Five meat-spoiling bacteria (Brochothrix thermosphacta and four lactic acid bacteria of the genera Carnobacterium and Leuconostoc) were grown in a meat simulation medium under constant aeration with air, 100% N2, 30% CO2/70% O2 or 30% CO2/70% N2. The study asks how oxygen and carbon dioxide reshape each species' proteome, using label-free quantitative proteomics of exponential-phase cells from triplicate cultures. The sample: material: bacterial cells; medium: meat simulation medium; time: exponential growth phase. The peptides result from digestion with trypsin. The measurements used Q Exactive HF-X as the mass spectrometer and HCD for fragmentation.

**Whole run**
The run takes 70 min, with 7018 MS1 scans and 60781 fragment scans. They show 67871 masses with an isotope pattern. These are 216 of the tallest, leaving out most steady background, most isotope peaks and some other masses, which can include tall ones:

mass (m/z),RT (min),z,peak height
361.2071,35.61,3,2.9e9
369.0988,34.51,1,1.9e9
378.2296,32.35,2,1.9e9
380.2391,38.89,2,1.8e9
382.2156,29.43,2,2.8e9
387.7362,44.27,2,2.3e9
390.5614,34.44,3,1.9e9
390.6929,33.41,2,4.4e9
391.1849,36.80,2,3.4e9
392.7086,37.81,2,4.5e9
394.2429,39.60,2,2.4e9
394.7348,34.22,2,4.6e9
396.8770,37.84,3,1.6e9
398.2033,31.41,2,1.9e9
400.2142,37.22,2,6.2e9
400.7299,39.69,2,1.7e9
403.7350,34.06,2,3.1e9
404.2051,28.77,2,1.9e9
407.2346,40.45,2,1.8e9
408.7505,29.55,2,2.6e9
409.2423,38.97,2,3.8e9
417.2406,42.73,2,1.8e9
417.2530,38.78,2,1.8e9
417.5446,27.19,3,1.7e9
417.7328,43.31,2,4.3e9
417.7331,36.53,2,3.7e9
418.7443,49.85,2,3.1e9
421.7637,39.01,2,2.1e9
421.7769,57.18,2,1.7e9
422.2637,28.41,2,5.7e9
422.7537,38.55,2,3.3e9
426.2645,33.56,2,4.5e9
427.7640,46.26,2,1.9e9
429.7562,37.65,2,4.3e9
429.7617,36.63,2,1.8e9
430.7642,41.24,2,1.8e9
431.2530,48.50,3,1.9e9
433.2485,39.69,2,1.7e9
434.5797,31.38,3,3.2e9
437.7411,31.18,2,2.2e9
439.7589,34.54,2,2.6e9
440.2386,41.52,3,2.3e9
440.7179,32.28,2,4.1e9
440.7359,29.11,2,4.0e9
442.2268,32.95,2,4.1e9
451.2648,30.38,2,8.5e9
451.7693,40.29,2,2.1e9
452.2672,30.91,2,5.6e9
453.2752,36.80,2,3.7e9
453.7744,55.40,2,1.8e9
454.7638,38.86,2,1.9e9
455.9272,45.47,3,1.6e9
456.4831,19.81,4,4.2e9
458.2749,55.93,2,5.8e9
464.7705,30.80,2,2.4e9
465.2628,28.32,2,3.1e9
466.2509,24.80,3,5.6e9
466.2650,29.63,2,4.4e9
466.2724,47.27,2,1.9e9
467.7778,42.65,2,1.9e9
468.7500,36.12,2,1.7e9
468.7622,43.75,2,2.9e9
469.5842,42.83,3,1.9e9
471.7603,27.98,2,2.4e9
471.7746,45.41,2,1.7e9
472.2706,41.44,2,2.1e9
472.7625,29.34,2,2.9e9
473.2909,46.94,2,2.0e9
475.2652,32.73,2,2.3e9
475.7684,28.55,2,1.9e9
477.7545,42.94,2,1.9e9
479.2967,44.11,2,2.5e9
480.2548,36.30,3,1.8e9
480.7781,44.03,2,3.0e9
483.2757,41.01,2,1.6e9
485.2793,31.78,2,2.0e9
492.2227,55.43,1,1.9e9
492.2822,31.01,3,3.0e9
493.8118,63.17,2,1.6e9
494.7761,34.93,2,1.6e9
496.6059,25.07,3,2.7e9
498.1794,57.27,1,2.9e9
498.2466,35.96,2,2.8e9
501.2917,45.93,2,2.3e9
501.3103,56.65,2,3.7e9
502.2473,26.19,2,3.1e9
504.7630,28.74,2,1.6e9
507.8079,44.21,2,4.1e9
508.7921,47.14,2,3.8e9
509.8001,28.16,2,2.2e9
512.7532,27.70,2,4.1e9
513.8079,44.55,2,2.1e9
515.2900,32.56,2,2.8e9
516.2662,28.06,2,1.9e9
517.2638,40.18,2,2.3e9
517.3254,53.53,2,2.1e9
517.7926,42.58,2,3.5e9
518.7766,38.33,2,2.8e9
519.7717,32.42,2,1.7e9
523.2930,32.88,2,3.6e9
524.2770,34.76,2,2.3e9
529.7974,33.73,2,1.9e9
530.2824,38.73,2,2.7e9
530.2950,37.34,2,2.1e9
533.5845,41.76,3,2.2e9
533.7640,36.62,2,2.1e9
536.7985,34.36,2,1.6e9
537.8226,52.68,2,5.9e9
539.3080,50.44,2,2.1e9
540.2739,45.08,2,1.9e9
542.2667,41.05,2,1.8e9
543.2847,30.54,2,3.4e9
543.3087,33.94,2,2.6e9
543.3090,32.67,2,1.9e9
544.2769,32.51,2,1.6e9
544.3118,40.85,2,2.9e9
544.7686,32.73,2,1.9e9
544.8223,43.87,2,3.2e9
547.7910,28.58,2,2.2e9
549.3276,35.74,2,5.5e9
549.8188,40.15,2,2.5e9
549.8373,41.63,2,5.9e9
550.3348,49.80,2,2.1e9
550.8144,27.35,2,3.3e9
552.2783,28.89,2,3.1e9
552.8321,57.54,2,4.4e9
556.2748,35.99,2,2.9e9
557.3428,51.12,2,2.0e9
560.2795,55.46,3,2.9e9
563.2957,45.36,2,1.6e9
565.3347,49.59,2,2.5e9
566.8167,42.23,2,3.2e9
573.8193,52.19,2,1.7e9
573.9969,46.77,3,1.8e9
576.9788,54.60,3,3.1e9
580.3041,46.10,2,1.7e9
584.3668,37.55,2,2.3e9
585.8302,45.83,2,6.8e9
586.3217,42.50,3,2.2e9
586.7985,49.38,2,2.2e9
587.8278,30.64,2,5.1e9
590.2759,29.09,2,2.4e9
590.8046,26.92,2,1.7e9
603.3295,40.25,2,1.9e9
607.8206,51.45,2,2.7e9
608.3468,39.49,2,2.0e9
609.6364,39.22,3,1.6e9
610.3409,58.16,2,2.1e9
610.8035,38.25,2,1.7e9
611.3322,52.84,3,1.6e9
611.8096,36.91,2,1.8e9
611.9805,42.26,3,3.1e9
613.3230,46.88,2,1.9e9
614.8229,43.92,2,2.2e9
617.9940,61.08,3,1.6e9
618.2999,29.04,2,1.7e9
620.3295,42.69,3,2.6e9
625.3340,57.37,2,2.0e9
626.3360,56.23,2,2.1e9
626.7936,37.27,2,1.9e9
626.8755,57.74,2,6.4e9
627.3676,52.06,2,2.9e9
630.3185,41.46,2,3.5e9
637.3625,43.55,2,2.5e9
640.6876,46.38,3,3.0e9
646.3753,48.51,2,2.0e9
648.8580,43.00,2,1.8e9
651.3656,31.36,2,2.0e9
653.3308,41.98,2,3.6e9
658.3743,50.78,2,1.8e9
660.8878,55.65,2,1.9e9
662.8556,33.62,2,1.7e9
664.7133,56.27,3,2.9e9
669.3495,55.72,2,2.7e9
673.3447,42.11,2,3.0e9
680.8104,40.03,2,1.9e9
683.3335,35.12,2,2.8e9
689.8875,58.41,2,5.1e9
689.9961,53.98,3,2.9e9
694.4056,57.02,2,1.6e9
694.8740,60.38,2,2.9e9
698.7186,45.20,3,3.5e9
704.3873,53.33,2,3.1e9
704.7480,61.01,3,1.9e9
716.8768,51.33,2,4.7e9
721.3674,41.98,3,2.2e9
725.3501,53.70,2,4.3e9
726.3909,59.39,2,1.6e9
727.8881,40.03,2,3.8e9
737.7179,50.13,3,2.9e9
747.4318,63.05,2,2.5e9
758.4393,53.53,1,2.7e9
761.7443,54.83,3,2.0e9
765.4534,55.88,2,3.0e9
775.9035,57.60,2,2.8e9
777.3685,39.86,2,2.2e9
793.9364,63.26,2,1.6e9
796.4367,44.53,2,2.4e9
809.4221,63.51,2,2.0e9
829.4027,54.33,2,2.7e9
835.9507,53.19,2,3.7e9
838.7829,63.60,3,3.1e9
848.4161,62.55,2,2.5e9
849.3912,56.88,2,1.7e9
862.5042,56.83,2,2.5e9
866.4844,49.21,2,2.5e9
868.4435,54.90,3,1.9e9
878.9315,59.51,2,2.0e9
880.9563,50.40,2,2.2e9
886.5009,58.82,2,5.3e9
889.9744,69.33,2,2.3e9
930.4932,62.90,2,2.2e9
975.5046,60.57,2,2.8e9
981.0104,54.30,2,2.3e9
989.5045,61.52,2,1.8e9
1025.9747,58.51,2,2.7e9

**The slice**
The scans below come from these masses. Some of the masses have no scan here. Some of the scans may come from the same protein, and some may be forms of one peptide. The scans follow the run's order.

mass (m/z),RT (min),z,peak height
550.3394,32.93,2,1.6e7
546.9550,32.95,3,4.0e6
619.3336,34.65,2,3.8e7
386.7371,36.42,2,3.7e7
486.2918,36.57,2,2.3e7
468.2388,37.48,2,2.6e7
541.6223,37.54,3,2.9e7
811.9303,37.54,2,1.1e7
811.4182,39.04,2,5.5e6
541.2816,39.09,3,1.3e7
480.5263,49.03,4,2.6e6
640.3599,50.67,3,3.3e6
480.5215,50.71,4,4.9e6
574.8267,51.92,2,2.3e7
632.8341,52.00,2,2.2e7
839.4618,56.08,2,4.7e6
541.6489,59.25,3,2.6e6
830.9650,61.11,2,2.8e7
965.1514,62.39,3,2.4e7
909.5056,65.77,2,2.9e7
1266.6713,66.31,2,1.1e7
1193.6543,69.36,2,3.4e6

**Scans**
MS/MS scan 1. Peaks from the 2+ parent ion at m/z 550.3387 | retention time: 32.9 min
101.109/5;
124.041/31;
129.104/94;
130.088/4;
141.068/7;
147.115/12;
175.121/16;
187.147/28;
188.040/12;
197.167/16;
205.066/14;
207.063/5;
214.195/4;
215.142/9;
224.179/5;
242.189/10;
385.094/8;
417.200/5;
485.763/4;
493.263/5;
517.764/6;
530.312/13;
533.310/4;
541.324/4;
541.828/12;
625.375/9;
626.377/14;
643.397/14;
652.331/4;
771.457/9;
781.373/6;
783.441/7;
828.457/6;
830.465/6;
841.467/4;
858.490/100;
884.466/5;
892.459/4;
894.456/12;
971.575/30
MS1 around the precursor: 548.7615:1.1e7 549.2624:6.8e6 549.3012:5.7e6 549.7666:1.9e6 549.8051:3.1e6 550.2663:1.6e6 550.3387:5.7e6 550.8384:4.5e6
Matches:
1. KISQLNQLR (50%)
2. KLSQLNQLR (50%)
The sequence fits with Ile and with Leu.
Protein: Bacteriocin immunity protein (KII88_04685, A0AB35FZW3)
Annotation, assuming the first:
101.109  a1
175.121  y1
214.195  a2
224.179  b2-H2O
242.189  b2
530.312  y4
541.828  p-NH3++
643.397  y5
771.457  y6
841.467  y7-NH3
858.490  y7
971.575  y8

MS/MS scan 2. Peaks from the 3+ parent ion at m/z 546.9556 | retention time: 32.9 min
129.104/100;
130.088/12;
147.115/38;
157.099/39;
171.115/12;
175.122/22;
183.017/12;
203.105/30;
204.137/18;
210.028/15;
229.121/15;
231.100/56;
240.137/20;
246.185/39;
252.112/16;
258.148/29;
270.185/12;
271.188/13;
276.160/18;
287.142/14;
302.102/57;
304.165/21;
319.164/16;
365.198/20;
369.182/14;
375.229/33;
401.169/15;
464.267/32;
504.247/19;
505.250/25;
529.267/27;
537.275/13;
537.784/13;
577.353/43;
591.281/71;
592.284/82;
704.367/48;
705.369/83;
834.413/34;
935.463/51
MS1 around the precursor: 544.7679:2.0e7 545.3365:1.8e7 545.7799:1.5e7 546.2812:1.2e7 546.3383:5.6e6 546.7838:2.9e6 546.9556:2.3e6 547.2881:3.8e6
Matches:
1. NHIVLPENAQQTM[+15.9949]K (90%)
Protein: Bacteriocin immunity protein (KII88_04685, A0AB35FZW3)
Annotation:
129.104  y1-H2O
130.088  y1-NH3
147.115  y1
252.112  b2
365.198  b3
464.267  b4
505.250  y4-H2O
577.353  b5
Likely interfering peptide: GVTELSAEER, charge 2, m/z 545.78; its peaks: b2 157.099, y1 175.122, b3 258.148, y2 304.165, y4 504.247, y5 591.281, y6 704.367

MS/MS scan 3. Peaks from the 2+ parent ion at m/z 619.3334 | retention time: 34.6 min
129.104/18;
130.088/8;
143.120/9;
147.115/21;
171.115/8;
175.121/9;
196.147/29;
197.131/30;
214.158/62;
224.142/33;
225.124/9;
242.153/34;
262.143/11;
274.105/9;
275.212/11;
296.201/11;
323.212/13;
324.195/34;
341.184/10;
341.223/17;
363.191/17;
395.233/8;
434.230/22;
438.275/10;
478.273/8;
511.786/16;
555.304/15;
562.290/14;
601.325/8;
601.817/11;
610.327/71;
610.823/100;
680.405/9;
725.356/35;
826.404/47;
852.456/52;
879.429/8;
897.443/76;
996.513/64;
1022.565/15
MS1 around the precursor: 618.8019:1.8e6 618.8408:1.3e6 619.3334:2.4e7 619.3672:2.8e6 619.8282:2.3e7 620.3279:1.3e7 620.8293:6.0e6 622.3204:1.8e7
Matches:
1. QLVATYQATDK (99%)
Protein: Glycosyltransferase (KII88_00100, A0AB35FWZ0)
Annotation:
129.104  y1-H2O
130.088  y1-NH3
143.120  internal VA-CO
147.115  y1
171.115  internal VA
214.158  a2
224.142  b2-H2O
225.124  b2-NH3
242.153  b2
262.143  y2
323.212  b3-H2O
324.195  b3-NH3
341.223  b3
363.191  y3
395.233  b4-NH3
434.230  y4
555.304  y10++
562.290  y5
610.327  p-H2O++
610.823  p-NH3++
725.356  y6
826.404  y7
879.429  y8-H2O
897.443  y8
996.513  y9
Likely interfering peptide: ESGLGDEIYKK, charge 2, m/z 619.83; its peaks: b3 274.105, y2 275.212, y3 438.275, y5 680.405, y7 852.456, y9 1022.565

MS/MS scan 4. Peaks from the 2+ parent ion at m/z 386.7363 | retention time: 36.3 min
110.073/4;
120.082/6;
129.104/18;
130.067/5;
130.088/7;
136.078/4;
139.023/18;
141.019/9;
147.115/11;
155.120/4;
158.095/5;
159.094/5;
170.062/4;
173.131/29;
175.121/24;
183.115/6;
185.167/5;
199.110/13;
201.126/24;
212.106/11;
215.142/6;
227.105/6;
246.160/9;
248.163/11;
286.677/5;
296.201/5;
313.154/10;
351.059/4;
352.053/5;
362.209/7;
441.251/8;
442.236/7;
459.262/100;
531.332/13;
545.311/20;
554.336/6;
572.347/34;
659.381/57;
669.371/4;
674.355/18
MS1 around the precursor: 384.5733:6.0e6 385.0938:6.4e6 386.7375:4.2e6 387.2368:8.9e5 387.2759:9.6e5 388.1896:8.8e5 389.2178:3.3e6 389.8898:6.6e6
Matches:
1. LSLPNTK (98%)
Protein: Glycosyltransferase (KII88_00100, A0AB35FWZ0)
Annotation:
129.104  y1-H2O
130.088  y1-NH3
147.115  y1
173.131  a2
183.115  b2-H2O
201.126  b2
212.106  internal PN
248.163  y2
286.677  y5++
296.201  b3-H2O
313.154  internal PNT
362.209  y3
441.251  y4-H2O
442.236  y4-NH3
459.262  y4
554.336  y5-H2O
572.347  y5
659.381  y6

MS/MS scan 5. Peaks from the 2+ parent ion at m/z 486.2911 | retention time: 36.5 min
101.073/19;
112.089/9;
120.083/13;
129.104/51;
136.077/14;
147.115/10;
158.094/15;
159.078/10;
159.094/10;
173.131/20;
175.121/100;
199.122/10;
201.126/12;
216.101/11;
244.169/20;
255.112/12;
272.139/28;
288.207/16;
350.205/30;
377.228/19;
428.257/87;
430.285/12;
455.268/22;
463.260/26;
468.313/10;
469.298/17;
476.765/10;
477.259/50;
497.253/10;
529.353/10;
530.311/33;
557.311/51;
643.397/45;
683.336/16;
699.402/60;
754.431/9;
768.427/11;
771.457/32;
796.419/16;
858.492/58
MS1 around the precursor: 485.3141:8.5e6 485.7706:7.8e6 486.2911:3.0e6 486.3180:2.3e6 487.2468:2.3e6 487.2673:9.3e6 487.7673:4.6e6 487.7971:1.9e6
Matches:
1. ISQLNQLR (50%)
2. LSQLNQLR (50%)
The sequence fits with Ile and with Leu.
Protein: Bacteriocin immunity protein (KII88_04685, A0AB35FZW3)
Annotation, assuming the first:
101.073  imm. Q
112.089  imm. R-NH3
158.094  y1-NH3
173.131  a2
175.121  y1
201.126  b2
288.207  y2
530.311  y4
643.397  y5
754.431  y6-NH3
771.457  y6
858.492  y7

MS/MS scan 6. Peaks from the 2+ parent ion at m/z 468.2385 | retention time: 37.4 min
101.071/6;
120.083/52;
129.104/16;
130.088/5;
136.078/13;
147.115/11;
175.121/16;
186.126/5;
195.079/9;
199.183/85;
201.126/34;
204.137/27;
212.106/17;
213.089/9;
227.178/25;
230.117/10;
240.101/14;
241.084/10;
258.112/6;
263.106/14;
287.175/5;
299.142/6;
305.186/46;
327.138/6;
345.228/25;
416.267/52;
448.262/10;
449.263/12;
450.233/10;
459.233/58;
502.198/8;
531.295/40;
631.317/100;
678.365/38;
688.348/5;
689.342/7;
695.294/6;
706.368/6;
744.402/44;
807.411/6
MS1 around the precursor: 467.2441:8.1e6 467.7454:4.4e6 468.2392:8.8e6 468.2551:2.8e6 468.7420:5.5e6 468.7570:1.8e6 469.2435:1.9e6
Matches:
1. QEFDAGLR (99%)
Protein: Glycosyltransferase (KII88_00100, A0AB35FWZ0)
Annotation:
101.071  a1
120.083  imm. F
175.121  y1
230.117  a2
240.101  b2-H2O
241.084  b2-NH3
258.112  b2
345.228  y3
416.267  y4
459.233  p-H2O++
502.198  b4-H2O
531.295  y5
678.365  y6
807.411  y7

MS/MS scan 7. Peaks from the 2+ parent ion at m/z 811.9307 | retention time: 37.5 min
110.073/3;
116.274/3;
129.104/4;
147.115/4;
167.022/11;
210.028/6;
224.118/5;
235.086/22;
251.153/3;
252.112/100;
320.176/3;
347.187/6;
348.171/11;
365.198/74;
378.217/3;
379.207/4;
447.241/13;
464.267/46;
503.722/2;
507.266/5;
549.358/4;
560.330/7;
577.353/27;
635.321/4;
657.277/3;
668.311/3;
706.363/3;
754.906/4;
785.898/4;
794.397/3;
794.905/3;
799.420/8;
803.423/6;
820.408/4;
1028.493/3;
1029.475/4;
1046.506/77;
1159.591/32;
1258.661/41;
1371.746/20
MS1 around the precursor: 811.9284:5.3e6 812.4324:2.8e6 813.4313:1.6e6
Compared with scan 2, this peptide measures about 16.00 Da lighter. Shared peaks include that scan's b2, b3, b4, b5 and y1.
Matches:
1. NHIVLPENAQQTMK (99%)
Protein: Bacteriocin immunity protein (KII88_04685, A0AB35FZW3)
Annotation:
110.073  imm. H
129.104  y1-H2O
147.115  y1
224.118  a2
235.086  b2-NH3
251.153  internal HI
252.112  b2
347.187  b3-H2O
348.171  b3-NH3
365.198  b3
379.207  y3
447.241  b4-NH3
464.267  b4
507.266  y4
549.358  a5
560.330  b5-NH3
577.353  b5
635.321  y5
668.311  internal PENAQQ
706.363  y6
754.906  y13++
803.423  p-NH3++
820.408  y7
1028.493  y9-H2O
1029.475  y9-NH3
1046.506  y9
1159.591  y10
1258.661  y11
1371.746  y12

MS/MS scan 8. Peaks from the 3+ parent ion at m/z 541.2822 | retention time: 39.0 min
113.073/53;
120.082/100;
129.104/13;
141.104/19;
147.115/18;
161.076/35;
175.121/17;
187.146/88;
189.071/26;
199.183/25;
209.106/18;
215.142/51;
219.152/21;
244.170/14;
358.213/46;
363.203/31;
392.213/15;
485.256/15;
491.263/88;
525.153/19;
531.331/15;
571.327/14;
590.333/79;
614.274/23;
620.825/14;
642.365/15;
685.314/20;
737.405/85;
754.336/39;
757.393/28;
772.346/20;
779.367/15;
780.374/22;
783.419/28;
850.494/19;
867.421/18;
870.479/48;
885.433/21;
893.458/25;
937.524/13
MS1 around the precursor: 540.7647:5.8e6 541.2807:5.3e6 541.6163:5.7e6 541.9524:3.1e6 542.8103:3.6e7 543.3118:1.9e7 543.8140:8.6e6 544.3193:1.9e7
Matches:
1. AHYQNASLFVQTSR (99%)
Protein: Glycosyltransferase (KII88_00100, A0AB35FWZ0)
Annotation:
120.082  imm. F
175.121  y1
209.106  b2
363.203  y3
491.263  y4
590.333  y5
614.274  b5
685.314  b6
737.405  y6
754.336  b7-H2O
772.346  b7
850.494  y7
867.421  b8-H2O
885.433  b8
937.524  y8

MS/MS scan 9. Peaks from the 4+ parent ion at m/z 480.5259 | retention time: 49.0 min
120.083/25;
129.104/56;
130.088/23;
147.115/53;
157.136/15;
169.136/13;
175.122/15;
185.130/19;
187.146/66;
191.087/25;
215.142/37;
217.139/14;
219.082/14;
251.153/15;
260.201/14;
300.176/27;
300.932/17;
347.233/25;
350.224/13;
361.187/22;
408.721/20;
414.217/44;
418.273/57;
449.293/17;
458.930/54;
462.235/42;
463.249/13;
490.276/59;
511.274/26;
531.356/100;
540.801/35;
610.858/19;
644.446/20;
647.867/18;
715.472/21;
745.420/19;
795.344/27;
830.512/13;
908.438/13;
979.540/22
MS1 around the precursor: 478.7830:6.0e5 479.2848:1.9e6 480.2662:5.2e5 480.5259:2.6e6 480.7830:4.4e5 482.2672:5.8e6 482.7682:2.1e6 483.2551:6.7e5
Matches:
1. IWNPLTITPNGHADLKK at M+1 (90%)
Protein: Glycosyltransferase (KII88_00100, A0AB35FWZ0)
Annotation:
129.104  y1-H2O
130.088  y1-NH3
147.115  y1
300.176  b2
414.217  b3
490.276  y9++
511.274  b4
540.801  y10++
647.867  y12++
979.540  y9

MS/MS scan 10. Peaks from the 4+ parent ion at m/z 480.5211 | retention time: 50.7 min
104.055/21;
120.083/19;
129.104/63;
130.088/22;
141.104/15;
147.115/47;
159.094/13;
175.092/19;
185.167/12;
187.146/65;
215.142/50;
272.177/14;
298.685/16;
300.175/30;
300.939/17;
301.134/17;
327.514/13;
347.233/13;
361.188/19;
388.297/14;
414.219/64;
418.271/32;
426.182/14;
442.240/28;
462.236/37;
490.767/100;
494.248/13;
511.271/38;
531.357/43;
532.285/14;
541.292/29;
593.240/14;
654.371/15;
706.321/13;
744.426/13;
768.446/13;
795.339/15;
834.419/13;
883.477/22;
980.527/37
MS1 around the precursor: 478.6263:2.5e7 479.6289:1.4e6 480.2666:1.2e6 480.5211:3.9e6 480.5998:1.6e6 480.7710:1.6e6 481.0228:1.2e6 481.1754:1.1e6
Matches:
1. IWNPLTITPN[+0.9840]GHADLKK (99%)
Protein: Glycosyltransferase (KII88_00100, A0AB35FWZ0)
Annotation:
129.104  y1-H2O
130.088  y1-NH3
147.115  y1
159.094  imm. W
187.146  internal LT-CO
215.142  internal LT
272.177  a2
300.175  b2
301.134  internal WN
327.514  y9+++
388.297  y3
414.219  b3
442.240  y8++
490.767  y9++
494.248  b4-NH3
511.271  b4
532.285  y10-H2O++
541.292  y10++
593.240  internal PN[+0.9840]GHAD
744.426  y14-H2O++
768.446  y7
883.477  y8
980.527  y9

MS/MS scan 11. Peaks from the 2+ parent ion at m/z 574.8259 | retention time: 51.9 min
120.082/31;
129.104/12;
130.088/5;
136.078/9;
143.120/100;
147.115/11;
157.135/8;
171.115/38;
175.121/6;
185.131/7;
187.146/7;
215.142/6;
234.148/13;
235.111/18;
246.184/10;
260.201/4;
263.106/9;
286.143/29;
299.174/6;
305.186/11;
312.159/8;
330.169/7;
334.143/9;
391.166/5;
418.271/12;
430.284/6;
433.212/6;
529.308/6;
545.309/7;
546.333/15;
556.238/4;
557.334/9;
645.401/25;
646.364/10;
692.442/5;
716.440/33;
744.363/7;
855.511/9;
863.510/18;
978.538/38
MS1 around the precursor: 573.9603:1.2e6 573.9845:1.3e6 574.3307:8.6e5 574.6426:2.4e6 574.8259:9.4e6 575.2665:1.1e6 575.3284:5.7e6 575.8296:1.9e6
Matches:
1. GIDFAVQLASK (99%)
Protein: Glycosyltransferase (KII88_00100, A0AB35FWZ0)
Annotation:
120.082  imm. F
129.104  y1-H2O
130.088  y1-NH3
143.120  a2
147.115  y1
157.135  internal LA-CO
171.115  b2
185.131  internal LA
234.148  y2
235.111  internal DF-CO
263.106  internal DF
286.143  b3
299.174  internal AVQ
305.186  y3
334.143  internal DFA
418.271  y4
433.212  b4
529.308  y5-NH3
546.333  y5
645.401  y6
716.440  y7
863.510  y8
978.538  y9

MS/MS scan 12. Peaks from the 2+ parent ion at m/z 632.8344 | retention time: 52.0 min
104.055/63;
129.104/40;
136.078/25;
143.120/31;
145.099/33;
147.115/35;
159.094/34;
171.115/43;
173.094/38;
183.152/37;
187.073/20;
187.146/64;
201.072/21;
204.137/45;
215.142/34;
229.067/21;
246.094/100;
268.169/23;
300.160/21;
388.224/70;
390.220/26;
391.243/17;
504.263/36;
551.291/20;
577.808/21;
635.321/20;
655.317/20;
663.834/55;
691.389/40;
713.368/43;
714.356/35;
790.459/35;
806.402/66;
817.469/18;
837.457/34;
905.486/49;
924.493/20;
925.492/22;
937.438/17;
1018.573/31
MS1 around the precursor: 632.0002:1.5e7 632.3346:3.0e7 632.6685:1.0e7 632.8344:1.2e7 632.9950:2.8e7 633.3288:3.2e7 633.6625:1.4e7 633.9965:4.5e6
Matches:
1. MNLDVSNVMIK at M+1 (99%)
Protein: Bacteriocin immunity protein (KII88_04685, A0AB35FZW3)
Annotation:
104.055  imm. M
129.104  y1-H2O
147.115  y1
229.067  b2-NH3
246.094  b2
391.243  y3
691.389  y6
790.459  y7
905.486  y8
1018.573  y9

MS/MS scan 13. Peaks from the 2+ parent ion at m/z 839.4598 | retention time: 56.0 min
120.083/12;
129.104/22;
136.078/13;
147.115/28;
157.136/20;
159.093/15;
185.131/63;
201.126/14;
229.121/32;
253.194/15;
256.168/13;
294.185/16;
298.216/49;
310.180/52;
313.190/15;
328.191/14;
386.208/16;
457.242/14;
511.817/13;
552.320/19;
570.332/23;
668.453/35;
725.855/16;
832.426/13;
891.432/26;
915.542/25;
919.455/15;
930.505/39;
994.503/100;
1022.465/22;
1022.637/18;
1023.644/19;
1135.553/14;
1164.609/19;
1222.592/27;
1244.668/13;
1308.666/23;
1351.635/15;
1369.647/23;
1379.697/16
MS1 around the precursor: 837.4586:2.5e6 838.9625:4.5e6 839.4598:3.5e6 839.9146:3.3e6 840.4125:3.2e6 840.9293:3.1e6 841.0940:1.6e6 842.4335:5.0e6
Matches:
1. LAIAGSGLPEDM[+15.9949]LVFK at M+1 (98%)
Protein: Glycosyltransferase (KII88_00100, A0AB35FWZ0)
Annotation:
120.083  imm. F
129.104  y1-H2O
147.115  y1
157.136  a2
185.131  b2
256.168  internal AIA
294.185  y2
298.216  b3
313.190  internal AIAG
552.320  b7-H2O
570.332  b7
930.505  y8-CH4SO
994.503  y8
1164.609  y10
1244.668  y12-CH4SO
1308.666  y12
1379.697  y13

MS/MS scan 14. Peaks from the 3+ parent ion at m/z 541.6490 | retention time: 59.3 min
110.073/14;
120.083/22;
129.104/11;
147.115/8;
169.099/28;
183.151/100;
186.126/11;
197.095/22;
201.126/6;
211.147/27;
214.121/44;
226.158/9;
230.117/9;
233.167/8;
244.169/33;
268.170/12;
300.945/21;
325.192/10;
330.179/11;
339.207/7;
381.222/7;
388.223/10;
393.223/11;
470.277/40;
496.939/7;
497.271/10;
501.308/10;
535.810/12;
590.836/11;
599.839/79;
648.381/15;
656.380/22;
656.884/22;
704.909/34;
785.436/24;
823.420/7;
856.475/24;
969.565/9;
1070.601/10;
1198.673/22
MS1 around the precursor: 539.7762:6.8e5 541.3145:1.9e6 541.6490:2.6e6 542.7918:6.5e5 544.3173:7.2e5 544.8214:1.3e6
Matches:
1. VNPIGATLAHFIGSPK at M+1 (99%)
Protein: PTS sugar transporter subunit IIC (KII88_07370, A0AB35G0T5)
Annotation:
110.073  imm. H
120.083  imm. F
129.104  y1-H2O
147.115  y1
183.151  internal PI-CO
186.126  a2
197.095  b2-NH3
211.147  internal PI
214.121  b2
226.158  y2-H2O
230.117  internal GAT
244.169  y2
268.170  internal PIG
325.192  internal NPI
339.207  internal PIGA
388.223  y4
393.223  y7++
470.277  y14+++
501.308  y5
535.810  y10++
590.836  y12-H2O++
599.839  y12++
648.381  y6
656.380  y13++
656.884  y13++ M+1
704.909  y14++
785.436  y7
856.475  y8
969.565  y9
1070.601  y10
1198.673  y12

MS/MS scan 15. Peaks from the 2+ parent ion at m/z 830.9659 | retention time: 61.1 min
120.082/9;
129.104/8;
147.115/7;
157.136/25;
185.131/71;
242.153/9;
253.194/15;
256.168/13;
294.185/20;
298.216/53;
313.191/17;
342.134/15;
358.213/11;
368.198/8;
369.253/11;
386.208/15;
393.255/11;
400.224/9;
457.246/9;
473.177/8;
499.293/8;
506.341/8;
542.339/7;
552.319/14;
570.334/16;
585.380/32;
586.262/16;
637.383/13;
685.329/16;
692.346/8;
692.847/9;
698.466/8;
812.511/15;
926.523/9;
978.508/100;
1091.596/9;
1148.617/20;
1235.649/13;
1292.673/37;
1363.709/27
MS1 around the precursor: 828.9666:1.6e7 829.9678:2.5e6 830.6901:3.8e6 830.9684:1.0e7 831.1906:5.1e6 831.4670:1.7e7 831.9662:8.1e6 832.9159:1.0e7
Matches:
1. LAIAGSGLPEDMLVFK (99%)
Protein: Glycosyltransferase (KII88_00100, A0AB35FWZ0)
Annotation:
120.082  imm. F
129.104  y1-H2O
147.115  y1
157.136  a2
185.131  b2
242.153  internal IAG
256.168  internal AIA
294.185  y2
298.216  b3
313.191  internal AIAG
342.134  internal PED
369.253  b4
393.255  y3
473.177  internal PEDM
506.341  y4
542.339  a7
552.319  b7-H2O
570.334  b7
586.262  internal PEDML
637.383  y5
685.329  internal PEDMLV
978.508  y8
1091.596  y9
1148.617  y10
1235.649  y11
1292.673  y12
1363.709  y13

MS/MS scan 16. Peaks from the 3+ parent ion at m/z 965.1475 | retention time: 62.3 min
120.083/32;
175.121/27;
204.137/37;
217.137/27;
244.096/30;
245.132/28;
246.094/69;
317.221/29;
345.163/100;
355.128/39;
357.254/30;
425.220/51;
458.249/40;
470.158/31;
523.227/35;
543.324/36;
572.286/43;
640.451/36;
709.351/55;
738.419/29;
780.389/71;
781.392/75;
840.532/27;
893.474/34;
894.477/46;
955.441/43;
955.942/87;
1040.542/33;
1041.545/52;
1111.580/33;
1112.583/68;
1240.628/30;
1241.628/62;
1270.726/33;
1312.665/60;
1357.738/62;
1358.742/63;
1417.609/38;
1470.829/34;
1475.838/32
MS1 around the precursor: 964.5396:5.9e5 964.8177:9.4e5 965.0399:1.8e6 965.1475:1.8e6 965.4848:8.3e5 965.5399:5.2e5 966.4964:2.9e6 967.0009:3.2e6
Matches:
1. HSVTYYSFSDTEPFYDLEAPLIIGK at M+1 (90%)
Protein: Glycosyltransferase (KII88_00100, A0AB35FWZ0)
Annotation:
120.083  imm. F
204.137  y2
317.221  y3
425.220  b4
640.451  y6
738.419  y13++
840.532  y8
1417.609  b12
1475.838  y13

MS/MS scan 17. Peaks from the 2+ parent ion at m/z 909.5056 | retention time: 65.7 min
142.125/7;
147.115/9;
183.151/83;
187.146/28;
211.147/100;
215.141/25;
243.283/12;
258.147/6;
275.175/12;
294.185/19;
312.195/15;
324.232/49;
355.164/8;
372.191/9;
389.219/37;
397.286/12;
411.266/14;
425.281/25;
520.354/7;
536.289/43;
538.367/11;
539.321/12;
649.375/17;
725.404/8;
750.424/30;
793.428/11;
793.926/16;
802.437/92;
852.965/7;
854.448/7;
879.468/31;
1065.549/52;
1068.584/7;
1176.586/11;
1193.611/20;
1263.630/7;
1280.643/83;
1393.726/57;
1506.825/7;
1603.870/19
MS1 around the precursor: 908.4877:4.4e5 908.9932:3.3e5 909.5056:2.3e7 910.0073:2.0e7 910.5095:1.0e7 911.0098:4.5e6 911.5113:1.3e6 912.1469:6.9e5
Matches:
1. ITPILSQWETLFNQK (99%)
Protein: Glycosyltransferase (KII88_00100, A0AB35FWZ0)
Annotation:
147.115  y1
183.151  internal PI-CO
187.146  a2
211.147  internal PI
215.141  b2
258.147  y2-NH3
275.175  y2
294.185  b3-H2O
312.195  b3
324.232  internal PIL
372.191  y3-NH3
389.219  y3
397.286  a4
411.266  internal PILS
425.281  b4
520.354  b5-H2O
536.289  y4
538.367  b5
649.375  y5
725.404  internal PILSQW
750.424  y6
793.428  y13-H2O++
793.926  y13-NH3++
802.437  y13++
852.965  y14++
879.468  y7
1065.549  y8
1068.584  b9
1176.586  y9-NH3
1193.611  y9
1280.643  y10
1393.726  y11
1506.825  y12
1603.870  y13

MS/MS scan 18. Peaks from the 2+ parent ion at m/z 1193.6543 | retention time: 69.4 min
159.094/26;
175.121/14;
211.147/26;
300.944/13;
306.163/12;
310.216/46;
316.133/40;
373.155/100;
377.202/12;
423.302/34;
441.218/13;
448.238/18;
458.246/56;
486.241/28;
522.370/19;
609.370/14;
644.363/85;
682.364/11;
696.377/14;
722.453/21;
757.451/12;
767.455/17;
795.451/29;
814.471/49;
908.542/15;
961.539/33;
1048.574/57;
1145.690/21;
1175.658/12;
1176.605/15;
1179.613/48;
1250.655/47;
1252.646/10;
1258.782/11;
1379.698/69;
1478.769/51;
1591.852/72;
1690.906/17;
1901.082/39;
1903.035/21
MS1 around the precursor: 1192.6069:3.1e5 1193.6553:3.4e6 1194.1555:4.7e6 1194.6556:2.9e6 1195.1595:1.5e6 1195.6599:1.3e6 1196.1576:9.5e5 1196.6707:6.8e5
Matches:
1. WEGLPLVLVEAMSFGLPVAAMR (99%)
Protein: Glycosyltransferase (KII88_00100, A0AB35FWZ0)
Annotation:
159.094  imm. W
175.121  y1
211.147  internal LP
306.163  y2
310.216  internal PLV
316.133  b2
373.155  b3
377.202  y3
423.302  internal LPLV
448.238  y4
458.246  a4
486.241  b4
522.370  internal PLVLV
644.363  y6
696.377  b6
757.451  y7
767.455  a7
795.451  b7
814.471  y8
908.542  b8
961.539  y9
1048.574  y10
1179.613  y11
1250.655  y12
1379.698  y13
1478.769  y14
1591.852  y15

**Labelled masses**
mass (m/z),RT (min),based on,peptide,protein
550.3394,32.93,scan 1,KISQLNQLR (I or L uncertain),Bacteriocin immunity protein (A0AB35FZW3)
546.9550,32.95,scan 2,NHIVLPENAQQTM[+15.9949]K,Bacteriocin immunity protein (A0AB35FZW3)
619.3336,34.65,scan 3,QLVATYQATDK,Glycosyltransferase (A0AB35FWZ0)
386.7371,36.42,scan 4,LSLPNTK,Glycosyltransferase (A0AB35FWZ0)
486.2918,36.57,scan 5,ISQLNQLR (I or L uncertain),Bacteriocin immunity protein (A0AB35FZW3)
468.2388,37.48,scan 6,QEFDAGLR,Glycosyltransferase (A0AB35FWZ0)
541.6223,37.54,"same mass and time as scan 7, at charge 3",NHIVLPENAQQTMK,Bacteriocin immunity protein (A0AB35FZW3)
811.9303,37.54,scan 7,NHIVLPENAQQTMK,Bacteriocin immunity protein (A0AB35FZW3)
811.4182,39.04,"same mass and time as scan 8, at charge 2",AHYQNASLFVQTSR,Glycosyltransferase (A0AB35FWZ0)
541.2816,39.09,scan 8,AHYQNASLFVQTSR,Glycosyltransferase (A0AB35FWZ0)
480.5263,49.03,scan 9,IWNPLTITPNGHADLKK at M+1,Glycosyltransferase (A0AB35FWZ0)
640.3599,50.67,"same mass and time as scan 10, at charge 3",IWNPLTITPN[+0.9840]GHADLKK,Glycosyltransferase (A0AB35FWZ0)
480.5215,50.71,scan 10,IWNPLTITPN[+0.9840]GHADLKK,Glycosyltransferase (A0AB35FWZ0)
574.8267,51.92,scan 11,GIDFAVQLASK,Glycosyltransferase (A0AB35FWZ0)
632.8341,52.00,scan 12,MNLDVSNVMIK at M+1,Bacteriocin immunity protein (A0AB35FZW3)
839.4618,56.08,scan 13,LAIAGSGLPEDM[+15.9949]LVFK at M+1,Glycosyltransferase (A0AB35FWZ0)
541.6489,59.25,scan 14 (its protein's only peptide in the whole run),VNPIGATLAHFIGSPK at M+1,PTS sugar transporter subunit IIC (A0AB35G0T5) (rests on one peptide)
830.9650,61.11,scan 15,LAIAGSGLPEDMLVFK,Glycosyltransferase (A0AB35FWZ0)
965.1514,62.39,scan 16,HSVTYYSFSDTEPFYDLEAPLIIGK at M+1,Glycosyltransferase (A0AB35FWZ0)
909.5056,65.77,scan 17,ITPILSQWETLFNQK,Glycosyltransferase (A0AB35FWZ0)
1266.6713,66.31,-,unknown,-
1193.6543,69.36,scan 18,WEGLPLVLVEAMSFGLPVAAMR,Glycosyltransferase (A0AB35FWZ0)

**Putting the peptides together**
- Scans 1, 2, 5, 7 and 12: 4 peptides of Bacteriocin immunity protein (KII88_04685, A0AB35FZW3). These scans cover residues 61-94 of its 97 residues.
- Scans 3, 4, 6, 8, 9, 10, 11, 13, 15, 16, 17 and 18: 10 peptides of Glycosyltransferase (KII88_00100, A0AB35FWZ0). These scans cover residues 30-54, 100-106, 128-135, 160-176, 191-201, 208-234, 248-283 and 338-352 of its 355 residues.